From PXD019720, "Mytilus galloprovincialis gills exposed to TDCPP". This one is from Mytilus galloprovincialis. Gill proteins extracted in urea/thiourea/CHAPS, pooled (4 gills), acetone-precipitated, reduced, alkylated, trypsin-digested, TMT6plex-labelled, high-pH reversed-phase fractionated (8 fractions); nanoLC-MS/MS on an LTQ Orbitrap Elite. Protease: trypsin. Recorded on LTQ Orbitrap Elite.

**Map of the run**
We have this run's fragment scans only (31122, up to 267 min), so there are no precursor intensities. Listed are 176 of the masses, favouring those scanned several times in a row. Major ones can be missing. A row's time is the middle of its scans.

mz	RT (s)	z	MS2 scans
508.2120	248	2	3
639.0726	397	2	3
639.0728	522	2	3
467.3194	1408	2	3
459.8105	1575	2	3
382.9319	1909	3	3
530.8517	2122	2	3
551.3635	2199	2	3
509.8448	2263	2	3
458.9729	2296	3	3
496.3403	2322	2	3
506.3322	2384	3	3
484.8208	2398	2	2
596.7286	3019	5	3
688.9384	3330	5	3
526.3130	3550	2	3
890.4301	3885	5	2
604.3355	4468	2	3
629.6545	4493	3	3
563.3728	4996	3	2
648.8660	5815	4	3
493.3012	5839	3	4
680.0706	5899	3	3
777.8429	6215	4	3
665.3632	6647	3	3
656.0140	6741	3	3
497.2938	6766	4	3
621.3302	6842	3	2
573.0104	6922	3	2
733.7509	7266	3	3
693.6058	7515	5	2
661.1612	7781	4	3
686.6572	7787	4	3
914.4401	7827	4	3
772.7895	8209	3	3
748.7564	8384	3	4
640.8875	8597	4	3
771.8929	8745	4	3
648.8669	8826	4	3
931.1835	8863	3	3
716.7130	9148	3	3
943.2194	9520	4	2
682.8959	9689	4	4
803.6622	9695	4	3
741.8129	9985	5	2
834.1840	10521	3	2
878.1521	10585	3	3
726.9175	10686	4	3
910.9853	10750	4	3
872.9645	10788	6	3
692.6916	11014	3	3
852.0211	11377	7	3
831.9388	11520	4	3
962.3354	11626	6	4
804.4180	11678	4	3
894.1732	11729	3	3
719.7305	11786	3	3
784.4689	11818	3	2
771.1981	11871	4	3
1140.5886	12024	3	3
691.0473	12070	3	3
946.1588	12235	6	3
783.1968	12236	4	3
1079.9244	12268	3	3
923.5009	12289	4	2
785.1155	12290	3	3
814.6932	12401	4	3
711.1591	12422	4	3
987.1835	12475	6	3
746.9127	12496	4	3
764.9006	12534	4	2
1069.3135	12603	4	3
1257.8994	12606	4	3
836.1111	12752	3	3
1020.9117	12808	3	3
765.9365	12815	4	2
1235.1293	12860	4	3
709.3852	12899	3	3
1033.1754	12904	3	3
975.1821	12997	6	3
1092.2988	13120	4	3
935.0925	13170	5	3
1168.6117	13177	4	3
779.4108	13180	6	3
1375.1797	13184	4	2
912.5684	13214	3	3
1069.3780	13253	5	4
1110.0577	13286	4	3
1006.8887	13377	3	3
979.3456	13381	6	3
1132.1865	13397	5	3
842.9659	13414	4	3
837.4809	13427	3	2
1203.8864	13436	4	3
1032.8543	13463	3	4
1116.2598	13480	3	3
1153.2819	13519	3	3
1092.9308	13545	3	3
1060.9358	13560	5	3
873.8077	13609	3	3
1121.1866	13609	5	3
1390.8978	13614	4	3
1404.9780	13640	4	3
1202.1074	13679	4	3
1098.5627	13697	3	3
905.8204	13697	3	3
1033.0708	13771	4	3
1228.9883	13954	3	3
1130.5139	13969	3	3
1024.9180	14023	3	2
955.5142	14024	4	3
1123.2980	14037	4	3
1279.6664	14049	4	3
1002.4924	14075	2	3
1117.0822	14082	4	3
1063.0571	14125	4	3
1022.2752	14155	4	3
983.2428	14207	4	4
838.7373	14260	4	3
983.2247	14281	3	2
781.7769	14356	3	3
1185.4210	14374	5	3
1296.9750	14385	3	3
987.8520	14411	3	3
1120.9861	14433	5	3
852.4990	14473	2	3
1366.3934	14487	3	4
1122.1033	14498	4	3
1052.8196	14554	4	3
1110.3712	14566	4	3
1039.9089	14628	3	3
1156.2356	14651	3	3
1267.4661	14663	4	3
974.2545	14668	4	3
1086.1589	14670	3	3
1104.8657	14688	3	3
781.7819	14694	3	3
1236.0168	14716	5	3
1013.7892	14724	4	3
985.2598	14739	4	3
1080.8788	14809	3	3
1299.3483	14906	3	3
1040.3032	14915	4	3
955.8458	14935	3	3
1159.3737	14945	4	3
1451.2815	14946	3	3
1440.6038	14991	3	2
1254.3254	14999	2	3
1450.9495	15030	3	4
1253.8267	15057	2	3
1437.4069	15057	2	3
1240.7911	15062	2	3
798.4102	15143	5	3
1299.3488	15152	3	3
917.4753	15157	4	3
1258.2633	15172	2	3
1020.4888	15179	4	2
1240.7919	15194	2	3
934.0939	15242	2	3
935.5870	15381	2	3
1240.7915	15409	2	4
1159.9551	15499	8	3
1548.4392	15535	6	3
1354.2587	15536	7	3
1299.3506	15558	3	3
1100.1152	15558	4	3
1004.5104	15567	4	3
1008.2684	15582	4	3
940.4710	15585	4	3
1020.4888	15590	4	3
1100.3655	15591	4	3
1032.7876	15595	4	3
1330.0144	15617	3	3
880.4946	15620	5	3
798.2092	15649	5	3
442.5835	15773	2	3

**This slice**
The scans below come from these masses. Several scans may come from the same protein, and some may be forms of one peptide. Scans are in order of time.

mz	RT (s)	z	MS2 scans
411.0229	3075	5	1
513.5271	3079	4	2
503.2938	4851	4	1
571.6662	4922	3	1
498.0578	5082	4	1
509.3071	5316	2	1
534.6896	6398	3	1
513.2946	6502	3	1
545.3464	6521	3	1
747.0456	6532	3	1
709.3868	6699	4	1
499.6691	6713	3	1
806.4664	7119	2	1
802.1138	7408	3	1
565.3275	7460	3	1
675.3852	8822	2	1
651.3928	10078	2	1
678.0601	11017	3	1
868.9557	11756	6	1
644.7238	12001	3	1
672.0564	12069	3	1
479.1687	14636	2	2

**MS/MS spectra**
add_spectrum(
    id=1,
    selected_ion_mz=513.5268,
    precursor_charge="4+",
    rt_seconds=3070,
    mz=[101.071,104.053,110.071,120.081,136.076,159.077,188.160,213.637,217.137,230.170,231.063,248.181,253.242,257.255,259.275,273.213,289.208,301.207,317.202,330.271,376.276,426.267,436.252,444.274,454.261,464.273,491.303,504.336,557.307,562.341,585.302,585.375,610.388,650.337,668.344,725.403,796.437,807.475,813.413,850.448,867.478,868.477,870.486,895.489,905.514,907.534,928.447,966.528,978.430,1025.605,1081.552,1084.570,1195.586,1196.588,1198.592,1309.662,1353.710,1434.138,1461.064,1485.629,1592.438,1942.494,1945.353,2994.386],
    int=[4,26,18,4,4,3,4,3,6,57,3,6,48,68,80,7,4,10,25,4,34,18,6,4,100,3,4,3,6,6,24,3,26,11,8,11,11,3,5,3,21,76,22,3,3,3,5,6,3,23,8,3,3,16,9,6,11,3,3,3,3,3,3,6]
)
Identified fragments: immonium Q 101.07; immonium M 104.05; immonium H 110.07; intact tag 230.17; a1 289.21; b1 317.20; y1 376.28; a2 426.27; b2-18 436.25; b2 454.26; a3 557.31; b3 585.30; y3 610.39; b5 813.41; y6-17 907.53; b6 928.45; y10 1353.71
Hits:
* [+229.1629]-SHMLDDAQASRPHK[+229.1629]	very strong
Source protein: Heterogeneous nuclear ribonucleoprotein A1/A3 (MGAL_10B015944, A0A8B6D225)

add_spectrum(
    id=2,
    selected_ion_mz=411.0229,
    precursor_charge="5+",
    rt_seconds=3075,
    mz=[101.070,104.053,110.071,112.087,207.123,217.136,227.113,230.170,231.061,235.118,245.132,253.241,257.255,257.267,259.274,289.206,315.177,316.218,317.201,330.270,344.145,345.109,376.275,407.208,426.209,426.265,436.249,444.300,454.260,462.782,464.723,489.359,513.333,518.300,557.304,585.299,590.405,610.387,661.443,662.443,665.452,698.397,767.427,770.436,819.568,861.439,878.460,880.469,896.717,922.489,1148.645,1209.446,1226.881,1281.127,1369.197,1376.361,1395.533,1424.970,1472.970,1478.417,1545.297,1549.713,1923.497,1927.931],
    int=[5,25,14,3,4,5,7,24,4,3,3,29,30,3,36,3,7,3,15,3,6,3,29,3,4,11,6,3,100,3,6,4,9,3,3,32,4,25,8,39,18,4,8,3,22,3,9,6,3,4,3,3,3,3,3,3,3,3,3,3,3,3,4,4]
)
Same neutral mass as scan 1, at another charge and at about the same time. Recurring here: scan 1's b1, b2, b3, y1 and y3.
Identified fragments: immonium Q 101.07; immonium M 104.05; immonium H 110.07; immonium R-17 112.09; PH-28 internal 207.12; ML-28 internal 217.14; intact tag 230.17; DD internal 231.06; PH internal 235.12; ML internal 245.13; a1 289.21; ASR internal 315.18; b1 317.20; LDD internal 344.15; y1 376.28; b5^2+ 407.21; a2 426.27; b2-18 436.25; b2 454.26; y6^2+ 462.78; b6^2+ 464.72; y2 513.33; y7-17^2+ 518.30; a3 557.30; b3 585.30; y3 610.39
Hits:
* [+229.1629]-SHMLDDAQASRPHK[+229.1629]	very strong
Source protein: Heterogeneous nuclear ribonucleoprotein A1/A3 (MGAL_10B015944, A0A8B6D225)

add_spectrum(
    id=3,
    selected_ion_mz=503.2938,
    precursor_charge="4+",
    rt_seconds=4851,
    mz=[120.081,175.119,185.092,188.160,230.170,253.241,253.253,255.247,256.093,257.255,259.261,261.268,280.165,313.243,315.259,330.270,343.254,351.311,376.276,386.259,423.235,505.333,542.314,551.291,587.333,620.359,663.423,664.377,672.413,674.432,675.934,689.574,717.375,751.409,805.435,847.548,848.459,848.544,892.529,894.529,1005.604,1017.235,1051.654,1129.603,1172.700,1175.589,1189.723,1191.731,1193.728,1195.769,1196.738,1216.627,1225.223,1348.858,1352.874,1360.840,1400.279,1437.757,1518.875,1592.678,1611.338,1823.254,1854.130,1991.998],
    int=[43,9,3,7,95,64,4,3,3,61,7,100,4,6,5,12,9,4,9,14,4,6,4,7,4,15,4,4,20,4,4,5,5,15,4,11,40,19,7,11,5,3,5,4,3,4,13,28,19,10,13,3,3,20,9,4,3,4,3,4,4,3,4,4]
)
Identified fragments: immonium F 120.08; y1 175.12; intact tag 230.17; y3 423.24; b2 505.33; y4 551.29; b3 620.36; y5 664.38; b4-17 717.38; y6 751.41; b5 805.44; y7 848.46
Hits:
* FK[+229.1629]DNAK[+229.1629]PSLQTFR	very strong
Source protein: Cilia- and flagella-associated protein 77 (MGAL_10B044027, A0A8B6F8W6)

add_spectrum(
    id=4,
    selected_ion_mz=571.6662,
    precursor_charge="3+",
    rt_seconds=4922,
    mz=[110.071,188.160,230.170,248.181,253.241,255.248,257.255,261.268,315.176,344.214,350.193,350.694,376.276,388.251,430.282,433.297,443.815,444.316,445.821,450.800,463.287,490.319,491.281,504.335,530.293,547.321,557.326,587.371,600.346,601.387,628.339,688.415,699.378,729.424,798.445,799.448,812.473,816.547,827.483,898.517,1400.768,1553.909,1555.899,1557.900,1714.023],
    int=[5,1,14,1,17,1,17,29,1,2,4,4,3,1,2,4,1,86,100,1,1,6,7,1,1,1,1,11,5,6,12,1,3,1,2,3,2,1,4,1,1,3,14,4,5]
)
Identified fragments: immonium H 110.07; intact tag 230.17; b1 344.21; b4^2+ 350.19; y1 376.28; y2 433.30; a2 463.29; y3 490.32; b2 491.28; y4 587.37; a3 600.35; b3 628.34; y5 688.42; b4 699.38; b5 798.45; y6-17 799.45; y7-17 898.52
Hits:
* [+229.1629]-NFHAVVQTPGGK[+229.1629]	very strong
Source protein: Centrosomal protein CEP135 (MGAL_10B079780, A0A8B6DNA3)

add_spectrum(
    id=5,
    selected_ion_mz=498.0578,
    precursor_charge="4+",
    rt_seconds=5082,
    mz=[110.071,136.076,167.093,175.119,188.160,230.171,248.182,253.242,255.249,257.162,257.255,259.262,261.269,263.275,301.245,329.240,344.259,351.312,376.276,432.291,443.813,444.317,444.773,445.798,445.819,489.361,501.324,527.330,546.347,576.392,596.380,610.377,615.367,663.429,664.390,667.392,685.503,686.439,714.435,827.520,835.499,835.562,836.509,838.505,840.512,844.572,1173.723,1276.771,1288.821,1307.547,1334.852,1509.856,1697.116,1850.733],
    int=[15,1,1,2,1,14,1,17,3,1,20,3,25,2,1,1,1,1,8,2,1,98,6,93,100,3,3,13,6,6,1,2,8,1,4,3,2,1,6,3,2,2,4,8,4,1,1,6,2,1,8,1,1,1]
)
Identified fragments: immonium H 110.07; immonium Y 136.08; intact tag 230.17; y1 376.28; b3^2+ 432.29; y2 489.36; b5^2+ 546.35; y3 576.39; b6^2+ 610.38; b7 1276.77
Hits:
* [+229.1629]-K[+229.1629]IYIDQGHSIK[+229.1629]	strong
Source protein: Uncharacterized protein (MGAL_10B040954, A0A8B6HK15)

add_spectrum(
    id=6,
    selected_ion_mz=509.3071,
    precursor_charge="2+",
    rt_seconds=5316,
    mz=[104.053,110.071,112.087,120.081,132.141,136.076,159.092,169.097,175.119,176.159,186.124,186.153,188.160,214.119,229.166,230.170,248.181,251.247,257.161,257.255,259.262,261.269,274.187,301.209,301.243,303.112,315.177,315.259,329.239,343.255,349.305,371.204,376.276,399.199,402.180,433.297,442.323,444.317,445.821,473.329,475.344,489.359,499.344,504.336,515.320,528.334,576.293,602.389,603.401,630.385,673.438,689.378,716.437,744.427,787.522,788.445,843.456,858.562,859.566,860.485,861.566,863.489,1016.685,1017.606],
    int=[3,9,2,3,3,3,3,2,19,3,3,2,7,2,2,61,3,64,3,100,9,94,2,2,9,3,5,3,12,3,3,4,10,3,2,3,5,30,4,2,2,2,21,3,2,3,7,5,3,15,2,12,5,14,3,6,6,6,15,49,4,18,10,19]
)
Identified fragments: immonium M 104.05; immonium R-17 112.09; y1 175.12; intact tag 230.17; y2-17 257.16; y2 274.19; a1 301.24; b1 329.24; y3-17 371.20; b2 442.32; b3 499.34; y5 576.29; a4 602.39; b4 630.39; y6 689.38; a5 716.44; b5 744.43; parent 1017.61
Hits:
* [+229.1629]-VIGMNVR	very strong
Source protein: Apextrin C-terminal domain-containing protein (MGAL_10B084002, A0A8B6DXX6)

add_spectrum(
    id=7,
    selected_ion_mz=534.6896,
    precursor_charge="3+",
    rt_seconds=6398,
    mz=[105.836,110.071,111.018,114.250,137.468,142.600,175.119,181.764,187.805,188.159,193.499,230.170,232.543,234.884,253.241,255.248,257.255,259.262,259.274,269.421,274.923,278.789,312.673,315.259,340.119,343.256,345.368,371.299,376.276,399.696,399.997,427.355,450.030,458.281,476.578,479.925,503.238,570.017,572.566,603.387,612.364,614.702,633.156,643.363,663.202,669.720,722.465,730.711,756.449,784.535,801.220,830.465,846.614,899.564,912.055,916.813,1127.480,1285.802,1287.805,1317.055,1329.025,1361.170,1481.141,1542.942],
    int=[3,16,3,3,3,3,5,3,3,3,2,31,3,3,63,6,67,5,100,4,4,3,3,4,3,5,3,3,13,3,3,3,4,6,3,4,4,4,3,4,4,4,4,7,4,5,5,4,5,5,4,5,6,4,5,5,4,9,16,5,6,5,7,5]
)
Identified fragments: intact tag 230.17; a1 315.26; b1 343.26; y1 376.28; b2 458.28; b4 643.36; b5 756.45; y3 846.61
Hits:
* [+229.1629]-IDNAILK[+229.1629]K[+229.1629]	moderate
Source protein: B box-type domain-containing protein (MGAL_10B070757, A0A8B6FTZ3), if the peptide is right

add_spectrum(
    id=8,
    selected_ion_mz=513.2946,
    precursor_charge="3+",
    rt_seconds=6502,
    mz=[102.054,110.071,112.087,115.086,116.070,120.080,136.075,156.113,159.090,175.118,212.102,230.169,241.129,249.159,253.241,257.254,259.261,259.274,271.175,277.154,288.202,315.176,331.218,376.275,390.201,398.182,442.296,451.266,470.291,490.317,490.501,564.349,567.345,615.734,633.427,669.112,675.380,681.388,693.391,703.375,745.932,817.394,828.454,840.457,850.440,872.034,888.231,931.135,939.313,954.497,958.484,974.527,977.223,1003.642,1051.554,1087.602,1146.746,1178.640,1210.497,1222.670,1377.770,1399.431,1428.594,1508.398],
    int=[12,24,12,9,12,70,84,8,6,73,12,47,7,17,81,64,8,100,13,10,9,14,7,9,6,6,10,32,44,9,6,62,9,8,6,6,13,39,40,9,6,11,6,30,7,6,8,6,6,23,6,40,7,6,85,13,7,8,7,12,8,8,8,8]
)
Identified fragments: immonium E 102.05; immonium R-17 112.09; immonium F 120.08; immonium Y 136.08; y1 175.12; PN internal 212.10; intact tag 230.17; LY-28 internal 249.16; y2-17 271.18; LY internal 277.15; y2 288.20; b1 331.22; FEL internal 390.20; y3 451.27; b2-17 470.29; y4 564.35; b3-17 567.35; y5-18 675.38; b4-17 681.39; y5 693.39; b5-17 828.45; y6 840.46; y7 954.50; b6 974.53; y8 1051.55; b7 1087.60
Hits:
* [+229.1629]-TRPNFELYLR	very strong
Source protein: Uncharacterized protein (MGAL_10B092279B, A0A8B6EY31)

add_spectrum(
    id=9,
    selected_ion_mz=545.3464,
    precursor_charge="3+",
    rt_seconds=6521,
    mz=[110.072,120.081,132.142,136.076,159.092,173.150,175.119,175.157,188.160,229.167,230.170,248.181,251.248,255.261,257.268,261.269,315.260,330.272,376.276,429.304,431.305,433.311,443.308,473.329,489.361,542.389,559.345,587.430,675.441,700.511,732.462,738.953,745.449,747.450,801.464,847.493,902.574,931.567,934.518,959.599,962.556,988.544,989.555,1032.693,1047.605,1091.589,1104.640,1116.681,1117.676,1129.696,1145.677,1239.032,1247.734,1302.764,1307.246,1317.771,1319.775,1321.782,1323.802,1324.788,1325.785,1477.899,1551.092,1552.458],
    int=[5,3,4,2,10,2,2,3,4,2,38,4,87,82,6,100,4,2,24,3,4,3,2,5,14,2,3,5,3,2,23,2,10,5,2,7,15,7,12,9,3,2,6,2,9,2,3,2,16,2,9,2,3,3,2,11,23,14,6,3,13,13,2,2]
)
Identified fragments: immonium W 159.09; intact tag 230.17; y1 376.28; y2 489.36; b1 587.43; y3 675.44; b2 700.51; y4 732.46; y5 847.49; b4 902.57; y6 934.52; b5 959.60; y7 1047.61; a6 1117.68; b6 1145.68
Hits:
* [+229.1629]-K[+229.1629]ISDGWIK[+229.1629]	very strong
Source protein: Uncharacterized protein (MGAL_10B092279B, A0A8B6EY31)

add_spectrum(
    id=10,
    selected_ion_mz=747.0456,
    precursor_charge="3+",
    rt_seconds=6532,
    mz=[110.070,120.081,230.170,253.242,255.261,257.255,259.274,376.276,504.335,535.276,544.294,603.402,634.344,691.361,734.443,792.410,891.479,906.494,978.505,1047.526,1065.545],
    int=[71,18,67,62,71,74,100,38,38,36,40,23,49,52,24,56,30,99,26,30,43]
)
Identified fragments: immonium H 110.07; immonium F 120.08; intact tag 230.17; y1 376.28; y2 504.34; b3 544.29; y3 603.40; b4 691.36; y4 734.44; b5 792.41; b6 891.48; y6 906.49; b7 978.51; b8-18 1047.53; b8 1065.55
Hits:
* [+229.1629]-EANFTVSSMHGDMVQK[+229.1629]	very strong
Source protein: RNA helicase (MGAL_10B070386, A0A8B6CGZ2)

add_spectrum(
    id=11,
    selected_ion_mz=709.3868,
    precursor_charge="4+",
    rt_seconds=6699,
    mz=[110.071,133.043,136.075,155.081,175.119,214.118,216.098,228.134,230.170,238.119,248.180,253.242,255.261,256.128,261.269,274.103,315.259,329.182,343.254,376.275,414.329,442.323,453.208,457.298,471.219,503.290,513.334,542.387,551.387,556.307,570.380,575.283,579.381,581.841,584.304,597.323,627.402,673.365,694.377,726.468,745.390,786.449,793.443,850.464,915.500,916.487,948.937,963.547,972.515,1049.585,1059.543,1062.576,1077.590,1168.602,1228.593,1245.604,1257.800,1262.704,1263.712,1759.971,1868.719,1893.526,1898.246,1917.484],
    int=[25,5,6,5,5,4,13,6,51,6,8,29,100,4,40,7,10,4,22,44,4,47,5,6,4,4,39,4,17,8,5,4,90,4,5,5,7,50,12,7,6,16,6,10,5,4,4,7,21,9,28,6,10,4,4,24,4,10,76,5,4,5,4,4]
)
Identified fragments: immonium H 110.07; immonium C(cam) 133.04; PG internal 155.08; NV internal 214.12; TN internal 216.10; NL internal 228.13; intact tag 230.17; PGT-18 internal 238.12; PGT internal 256.13; GES internal 274.10; a1 315.26; TNL internal 329.18; b1 343.25; y1 376.28; a2 414.33; b2 442.32; PGTTN internal 471.22; y2 513.33; a3 551.39; b3 579.38; b9^2+ 581.84; PGTTNL internal 584.30; y3 673.37; y4 786.45; y5 915.50; y6 972.52; b8 1049.59; y7 1059.54; y9-17 1228.59; y9 1245.60
Hits:
* [+229.1629]-IVHPGTTNLITNVGESGEIC[+57.0215]HK[+229.1629]	very strong
Source protein: Uncharacterized protein (MGAL_10B016429, A0A8B6CE69)

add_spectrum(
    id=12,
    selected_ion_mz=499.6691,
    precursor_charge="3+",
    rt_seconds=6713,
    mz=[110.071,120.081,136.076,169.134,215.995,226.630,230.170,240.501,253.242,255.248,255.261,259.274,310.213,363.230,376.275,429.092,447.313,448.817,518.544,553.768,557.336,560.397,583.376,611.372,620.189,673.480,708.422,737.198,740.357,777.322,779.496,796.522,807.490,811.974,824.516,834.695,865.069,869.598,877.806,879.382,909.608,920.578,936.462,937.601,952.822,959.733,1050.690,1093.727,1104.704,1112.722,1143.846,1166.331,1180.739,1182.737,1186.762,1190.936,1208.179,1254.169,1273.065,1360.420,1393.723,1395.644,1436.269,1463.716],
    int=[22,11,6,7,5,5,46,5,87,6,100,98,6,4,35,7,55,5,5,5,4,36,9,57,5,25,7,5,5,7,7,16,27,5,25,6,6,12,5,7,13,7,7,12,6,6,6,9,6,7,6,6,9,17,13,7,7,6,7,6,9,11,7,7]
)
Identified fragments: intact tag 230.17; LPV internal 310.21; b4^2+ 363.23; y1 376.28; y2 447.31; y3 560.40; b3-17 611.37; y4 673.48; b4-17 708.42; a5 796.52; b5-17 807.49; b5 824.52; y6 869.60; a6 909.61; b6-17 920.58; b6 937.60; b7 1050.69; b8-17 1104.70
Hits:
* [+229.1629]-ERLPVILAK[+229.1629]	very strong
Source protein: Sugar phosphate phosphatase (MGAL_10B091110, A0A8B6BR76)

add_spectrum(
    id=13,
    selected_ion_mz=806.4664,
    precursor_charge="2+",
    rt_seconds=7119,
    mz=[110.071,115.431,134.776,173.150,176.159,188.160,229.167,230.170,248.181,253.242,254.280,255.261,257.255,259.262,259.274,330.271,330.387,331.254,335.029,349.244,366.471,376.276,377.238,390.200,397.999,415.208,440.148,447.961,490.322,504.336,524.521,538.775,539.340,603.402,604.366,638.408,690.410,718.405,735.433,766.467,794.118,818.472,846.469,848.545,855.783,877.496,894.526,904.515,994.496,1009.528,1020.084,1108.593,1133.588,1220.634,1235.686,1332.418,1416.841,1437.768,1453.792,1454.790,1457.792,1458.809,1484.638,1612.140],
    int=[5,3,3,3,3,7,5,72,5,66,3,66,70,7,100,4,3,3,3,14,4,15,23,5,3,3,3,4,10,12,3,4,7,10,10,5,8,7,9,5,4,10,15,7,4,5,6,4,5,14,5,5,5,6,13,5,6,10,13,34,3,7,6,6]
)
Identified fragments: intact tag 230.17; a1 349.24; y1 376.28; b1 377.24; b2 490.32; y2 504.34; y3 603.40; b3 604.37; a4 690.41; b4 718.41; y4 766.47; a5 818.47; b5 846.47; y5-17 877.50; y5 894.53; b6 1009.53; b7 1108.59; y8 1235.69
Hits:
* [+229.1629]-FLNNQYVQK[+229.1629]	very strong
Source protein: Centrosomal protein CEP135 (MGAL_10B079780, A0A8B6DNA3)

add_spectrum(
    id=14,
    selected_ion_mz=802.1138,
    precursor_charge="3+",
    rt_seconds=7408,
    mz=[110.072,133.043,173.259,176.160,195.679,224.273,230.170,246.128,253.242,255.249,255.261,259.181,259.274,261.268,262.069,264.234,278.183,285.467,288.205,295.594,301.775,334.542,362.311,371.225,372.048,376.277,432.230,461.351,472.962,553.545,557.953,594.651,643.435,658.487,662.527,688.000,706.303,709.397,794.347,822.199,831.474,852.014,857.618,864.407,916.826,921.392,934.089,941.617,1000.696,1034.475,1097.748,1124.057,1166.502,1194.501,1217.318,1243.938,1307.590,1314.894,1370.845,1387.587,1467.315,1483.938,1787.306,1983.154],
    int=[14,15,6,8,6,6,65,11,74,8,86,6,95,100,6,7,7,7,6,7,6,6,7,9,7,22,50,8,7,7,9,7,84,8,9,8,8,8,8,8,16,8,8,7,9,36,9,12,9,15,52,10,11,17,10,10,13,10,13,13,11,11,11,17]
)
Identified fragments: immonium C(cam) 133.04; intact tag 230.17; y1 376.28; b2 432.23; y4 643.44; b5 706.30; b7 921.39; y5 1000.70; b8 1034.48; y6 1097.75; b9 1194.50; b10 1307.59; y8 1370.85; y9 1483.94
Hits:
* [+229.1629]-SN[+0.9840]GGC[+57.0215]SQLC[+57.0215]LPK[+229.1629]PGLK[+229.1629]	very strong
Source protein: Sortilin-related receptor (MGAL_10B015520, A0A8B6DU92)

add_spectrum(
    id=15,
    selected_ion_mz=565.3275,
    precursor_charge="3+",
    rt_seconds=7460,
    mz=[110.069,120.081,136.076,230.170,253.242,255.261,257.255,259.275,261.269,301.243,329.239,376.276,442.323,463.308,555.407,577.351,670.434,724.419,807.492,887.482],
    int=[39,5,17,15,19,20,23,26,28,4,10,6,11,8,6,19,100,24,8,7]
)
Identified fragments: immonium H 110.07; immonium F 120.08; immonium Y 136.08; intact tag 230.17; a1 301.24; b1 329.24; y1 376.28; b2 442.32; y2 463.31; b3 555.41; y3 577.35; b4 670.43; y4 724.42; b5 807.49; y5 887.48
Hits:
* [+229.1629]-VIIDHYFNSK[+229.1629]	very strong
Source protein: Sortilin-related receptor (MGAL_10B015520, A0A8B6DU92)

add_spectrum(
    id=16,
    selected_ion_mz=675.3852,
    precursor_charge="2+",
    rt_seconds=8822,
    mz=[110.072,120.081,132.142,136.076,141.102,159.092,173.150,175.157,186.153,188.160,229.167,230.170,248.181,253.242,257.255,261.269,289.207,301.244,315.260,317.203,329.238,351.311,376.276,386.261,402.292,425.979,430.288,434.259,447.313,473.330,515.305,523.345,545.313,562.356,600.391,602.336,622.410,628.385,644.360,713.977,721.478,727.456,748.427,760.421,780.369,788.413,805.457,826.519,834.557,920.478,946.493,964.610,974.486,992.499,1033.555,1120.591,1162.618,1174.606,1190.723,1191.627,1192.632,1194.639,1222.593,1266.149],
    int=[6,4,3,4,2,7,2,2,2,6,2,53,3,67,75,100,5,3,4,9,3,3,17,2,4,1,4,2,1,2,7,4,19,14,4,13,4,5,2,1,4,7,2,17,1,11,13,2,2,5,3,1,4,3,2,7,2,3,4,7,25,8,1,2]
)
Identified fragments: immonium W 159.09; intact tag 230.17; a1 289.21; b1 317.20; y1 376.28; a2 402.29; b2 430.29; b3 545.31; y2 562.36; b4 602.34; y3 748.43; a5 760.42; b5 788.41; y4 805.46; y5 920.48; a6 946.49; b6 974.49
Hits:
* [+229.1629]-SIDGWWK[+229.1629]	very strong
Source protein: NCK adaptor protein 2 (MGAL_10B053519, A0A8B6DK55)

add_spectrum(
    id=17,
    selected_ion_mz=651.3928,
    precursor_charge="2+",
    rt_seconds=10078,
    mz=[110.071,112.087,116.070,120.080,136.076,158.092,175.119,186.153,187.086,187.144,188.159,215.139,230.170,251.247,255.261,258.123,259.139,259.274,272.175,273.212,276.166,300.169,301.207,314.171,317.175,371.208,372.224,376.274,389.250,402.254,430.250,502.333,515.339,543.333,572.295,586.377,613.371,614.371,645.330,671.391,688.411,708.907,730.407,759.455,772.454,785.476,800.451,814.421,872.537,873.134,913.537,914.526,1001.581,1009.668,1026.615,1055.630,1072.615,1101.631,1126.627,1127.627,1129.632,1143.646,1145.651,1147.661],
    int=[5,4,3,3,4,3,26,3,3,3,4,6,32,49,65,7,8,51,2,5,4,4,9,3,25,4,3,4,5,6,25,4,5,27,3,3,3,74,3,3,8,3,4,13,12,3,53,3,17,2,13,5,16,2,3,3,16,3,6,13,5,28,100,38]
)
Identified fragments: immonium R-17 112.09; y1-17 158.09; y1 175.12; intact tag 230.17; y2-17 259.14; a1 273.21; y2 276.17; b1 301.21; EIA internal 314.17; IAW internal 371.21; y3-17 372.22; y3 389.25; a2 402.25; b2 430.25; y4 502.33; a3 515.34; b3 543.33; a4 586.38; b4 614.37; y5-17 671.39; y5 688.41; y6 759.46; a5 772.45; b5 800.45; y7 872.54; b6 913.54; y8 1001.58; b7 1026.62
Hits:
* [+229.1629]-AEIAWILTR	very strong
Source protein: Apolipoprotein D (MGAL_10B070863, A0A8B6E124)

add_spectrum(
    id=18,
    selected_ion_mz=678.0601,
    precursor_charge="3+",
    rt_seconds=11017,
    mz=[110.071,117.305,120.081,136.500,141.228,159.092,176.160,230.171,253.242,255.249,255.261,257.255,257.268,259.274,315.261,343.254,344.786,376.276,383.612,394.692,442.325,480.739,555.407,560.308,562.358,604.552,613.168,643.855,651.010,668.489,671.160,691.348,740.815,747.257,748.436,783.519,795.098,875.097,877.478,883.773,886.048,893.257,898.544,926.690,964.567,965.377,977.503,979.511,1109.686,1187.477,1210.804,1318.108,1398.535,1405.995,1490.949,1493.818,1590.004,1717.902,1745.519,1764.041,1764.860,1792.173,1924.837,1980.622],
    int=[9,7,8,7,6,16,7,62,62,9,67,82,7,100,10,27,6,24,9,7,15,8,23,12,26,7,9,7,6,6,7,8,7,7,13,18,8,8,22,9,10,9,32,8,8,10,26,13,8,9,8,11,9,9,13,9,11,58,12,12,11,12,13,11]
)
Identified fragments: immonium W 159.09; intact tag 230.17; a1 315.26; b1 343.25; y1 376.28; b2 442.33; b3 555.41; y2 562.36; b4 668.49; y3 748.44; b5 783.52; y4 877.48; b6 898.54
Hits:
* [+229.1629]-LVLLDDTREWWK[+229.1629]	very strong
Source protein: NCK adaptor protein 2 (MGAL_10B053519, A0A8B6DK55)

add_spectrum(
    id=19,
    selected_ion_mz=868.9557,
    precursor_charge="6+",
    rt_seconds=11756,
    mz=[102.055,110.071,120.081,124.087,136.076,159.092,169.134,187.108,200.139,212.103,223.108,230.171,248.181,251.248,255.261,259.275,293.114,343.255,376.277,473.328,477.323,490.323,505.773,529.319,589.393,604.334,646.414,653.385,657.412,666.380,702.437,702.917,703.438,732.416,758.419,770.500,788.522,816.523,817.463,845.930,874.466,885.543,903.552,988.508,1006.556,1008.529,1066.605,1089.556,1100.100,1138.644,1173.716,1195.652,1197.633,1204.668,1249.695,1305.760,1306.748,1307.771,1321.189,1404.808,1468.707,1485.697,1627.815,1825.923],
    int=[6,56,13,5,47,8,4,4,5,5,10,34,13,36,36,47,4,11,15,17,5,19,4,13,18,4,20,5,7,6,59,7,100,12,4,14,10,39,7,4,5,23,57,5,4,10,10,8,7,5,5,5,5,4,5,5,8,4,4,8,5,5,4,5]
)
Identified fragments: immonium E 102.06; immonium H 110.07; immonium F 120.08; immonium Y 136.08; immonium W 159.09; intact tag 230.17; YE internal 293.11; b1 343.26; y1 376.28; y2 477.32; b2 490.32; b3 589.39; MK[+229.1629]D internal 604.33; b4 646.41; y7^2+ 653.39; GLK[+229.1629]E internal 657.41; y4 702.44; y8^2+ 702.92; b5 703.44; a6 788.52; b6 816.52; y5 817.46; b7-18 885.54; b7 903.55; b8 1066.61; b9 1195.65; y7 1305.76; y18^2+ 1321.19; b13 1627.82
Hits:
* [+229.1629]-LFVGGLSYETTDDGLK[+229.1629]EHFEQWGEIEDHIVMK[+229.1629]DPQTK[+229.1629]	very strong
Source protein: Heterogeneous nuclear ribonucleoprotein A1/A3 (MGAL_10B015944, A0A8B6D225)

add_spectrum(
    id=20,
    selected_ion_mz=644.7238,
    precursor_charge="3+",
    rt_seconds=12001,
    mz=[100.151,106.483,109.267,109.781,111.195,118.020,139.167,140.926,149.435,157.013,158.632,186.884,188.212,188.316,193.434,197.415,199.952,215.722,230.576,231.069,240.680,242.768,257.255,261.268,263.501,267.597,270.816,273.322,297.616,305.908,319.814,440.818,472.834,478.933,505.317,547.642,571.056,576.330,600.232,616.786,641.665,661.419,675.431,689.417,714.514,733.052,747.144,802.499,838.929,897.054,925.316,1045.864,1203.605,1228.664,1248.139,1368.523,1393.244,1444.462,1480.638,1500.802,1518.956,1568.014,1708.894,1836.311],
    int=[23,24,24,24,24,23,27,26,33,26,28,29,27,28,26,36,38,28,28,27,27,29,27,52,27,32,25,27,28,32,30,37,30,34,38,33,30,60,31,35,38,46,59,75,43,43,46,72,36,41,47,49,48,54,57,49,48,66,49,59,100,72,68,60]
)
Identified fragments: y2 505.32; b3 576.33; a4 661.42; y4 675.43; b4 689.42; b5 802.50
Hits:
* [+229.1629]-AQFLLLDNLGIEK[+229.1629]	strong
Source protein: Homoserine O-acetyltransferase (MGAL_10B025243, A0A8B6F3M6)

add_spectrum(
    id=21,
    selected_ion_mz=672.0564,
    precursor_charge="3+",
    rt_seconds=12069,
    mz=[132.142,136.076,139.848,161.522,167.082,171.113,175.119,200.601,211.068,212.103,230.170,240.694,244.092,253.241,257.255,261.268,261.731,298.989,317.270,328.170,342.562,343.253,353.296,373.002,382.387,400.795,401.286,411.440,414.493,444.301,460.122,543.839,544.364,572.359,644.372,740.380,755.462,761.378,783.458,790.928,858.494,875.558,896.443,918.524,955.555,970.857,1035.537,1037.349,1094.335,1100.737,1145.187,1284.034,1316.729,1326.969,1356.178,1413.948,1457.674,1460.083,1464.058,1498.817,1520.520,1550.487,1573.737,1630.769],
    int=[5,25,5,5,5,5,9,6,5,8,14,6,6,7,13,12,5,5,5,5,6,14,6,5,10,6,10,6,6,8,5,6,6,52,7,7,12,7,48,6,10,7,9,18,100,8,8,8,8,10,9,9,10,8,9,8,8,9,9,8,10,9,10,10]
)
Identified fragments: immonium Y 136.08; y1 175.12; PN internal 212.10; intact tag 230.17; QD internal 244.09; b1 343.25; y3 401.29; b2 444.30; a3 544.36; b3 572.36; y5 644.37; a5 755.46; b5 783.46; y7 858.49; y8 955.56
Hits:
* [+229.1629]-LTQPNYLPTLQDILR	very strong
Source protein: Guanine nucleotide-binding protein subunit alpha (MGAL_10B079922, A0A8B6GHF9)

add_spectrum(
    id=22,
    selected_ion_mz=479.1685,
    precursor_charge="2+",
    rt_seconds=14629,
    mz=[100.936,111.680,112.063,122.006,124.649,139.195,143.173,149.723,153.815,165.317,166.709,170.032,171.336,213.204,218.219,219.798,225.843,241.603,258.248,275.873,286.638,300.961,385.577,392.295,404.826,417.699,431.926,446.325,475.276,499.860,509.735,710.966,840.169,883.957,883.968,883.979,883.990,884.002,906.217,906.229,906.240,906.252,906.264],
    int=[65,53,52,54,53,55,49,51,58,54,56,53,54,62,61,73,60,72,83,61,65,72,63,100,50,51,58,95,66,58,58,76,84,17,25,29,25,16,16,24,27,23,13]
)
Identified fragments: none made
Hits: not identified

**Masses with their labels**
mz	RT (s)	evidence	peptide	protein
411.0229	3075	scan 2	[+229.1629]-SHMLDDAQASRPHK[+229.1629]	Heterogeneous nuclear ribonucleoprotein A1/A3 (A0A8B6D225)
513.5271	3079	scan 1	[+229.1629]-SHMLDDAQASRPHK[+229.1629]	Heterogeneous nuclear ribonucleoprotein A1/A3 (A0A8B6D225)
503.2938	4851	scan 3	FK[+229.1629]DNAK[+229.1629]PSLQTFR	Cilia- and flagella-associated protein 77 (A0A8B6F8W6)
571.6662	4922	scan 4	[+229.1629]-NFHAVVQTPGGK[+229.1629]	Centrosomal protein CEP135 (A0A8B6DNA3)
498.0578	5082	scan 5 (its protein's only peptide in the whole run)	[+229.1629]-K[+229.1629]IYIDQGHSIK[+229.1629]	Uncharacterized protein (A0A8B6HK15) (rests on one peptide)
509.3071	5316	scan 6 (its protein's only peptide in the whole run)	[+229.1629]-VIGMNVR	Apextrin C-terminal domain-containing protein (A0A8B6DXX6) (rests on one peptide)
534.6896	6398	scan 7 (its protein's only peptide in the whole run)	[+229.1629]-IDNAILK[+229.1629]K[+229.1629] (uncertain)	B box-type domain-containing protein (A0A8B6FTZ3), if the peptide is right (rests on one peptide)
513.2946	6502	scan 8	[+229.1629]-TRPNFELYLR	Uncharacterized protein (A0A8B6EY31)
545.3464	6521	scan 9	[+229.1629]-K[+229.1629]ISDGWIK[+229.1629]	Uncharacterized protein (A0A8B6EY31)
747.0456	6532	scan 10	[+229.1629]-EANFTVSSMHGDMVQK[+229.1629]	RNA helicase (A0A8B6CGZ2)
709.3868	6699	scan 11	[+229.1629]-IVHPGTTNLITNVGESGEIC[+57.0215]HK[+229.1629]	Uncharacterized protein (A0A8B6CE69)
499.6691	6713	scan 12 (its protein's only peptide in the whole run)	[+229.1629]-ERLPVILAK[+229.1629]	Sugar phosphate phosphatase (A0A8B6BR76) (rests on one peptide)
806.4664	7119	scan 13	[+229.1629]-FLNNQYVQK[+229.1629]	Centrosomal protein CEP135 (A0A8B6DNA3)
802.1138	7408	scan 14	[+229.1629]-SN[+0.9840]GGC[+57.0215]SQLC[+57.0215]LPK[+229.1629]PGLK[+229.1629]	Sortilin-related receptor (A0A8B6DU92)
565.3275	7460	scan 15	[+229.1629]-VIIDHYFNSK[+229.1629]	Sortilin-related receptor (A0A8B6DU92)
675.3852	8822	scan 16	[+229.1629]-SIDGWWK[+229.1629]	NCK adaptor protein 2 (A0A8B6DK55)
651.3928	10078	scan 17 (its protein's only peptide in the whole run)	[+229.1629]-AEIAWILTR	Apolipoprotein D (A0A8B6E124) (rests on one peptide)
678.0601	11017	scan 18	[+229.1629]-LVLLDDTREWWK[+229.1629]	NCK adaptor protein 2 (A0A8B6DK55)
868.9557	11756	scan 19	[+229.1629]-LFVGGLSYETTDDGLK[+229.1629]EHFEQWGEIEDHIVMK[+229.1629]DPQTK[+229.1629]	Heterogeneous nuclear ribonucleoprotein A1/A3 (A0A8B6D225)
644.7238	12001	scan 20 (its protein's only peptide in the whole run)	[+229.1629]-AQFLLLDNLGIEK[+229.1629]	Homoserine O-acetyltransferase (A0A8B6F3M6) (rests on one peptide)
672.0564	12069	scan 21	[+229.1629]-LTQPNYLPTLQDILR	Guanine nucleotide-binding protein subunit alpha (A0A8B6GHF9)
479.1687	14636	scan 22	unknown	-

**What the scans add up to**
- Scans 1, 2 and 19: 2 peptides of Heterogeneous nuclear ribonucleoprotein A1/A3 (MGAL_10B015944, A0A8B6D225). These scans cover residues 40-76 and 89-102 of its 355 residues.
- Scans 4 and 13: 2 peptides of Centrosomal protein CEP135 (MGAL_10B079780, A0A8B6DNA3). These scans cover residues 123-131 and 153-164 of its 566 residues.
- Scans 8 and 9: 2 peptides of Uncharacterized protein (MGAL_10B092279B, A0A8B6EY31). These scans cover residues 18-27 and 166-173 of its 177 residues.
- Scans 14 and 15: 2 peptides of Sortilin-related receptor (MGAL_10B015520, A0A8B6DU92). These scans cover residues 154-163 and 1029-1044 of its 1670 residues.
- Scans 16 and 18: 2 peptides of NCK adaptor protein 2 (MGAL_10B053519, A0A8B6DK55). These scans cover residues 68-79 and 181-187 of its 438 residues.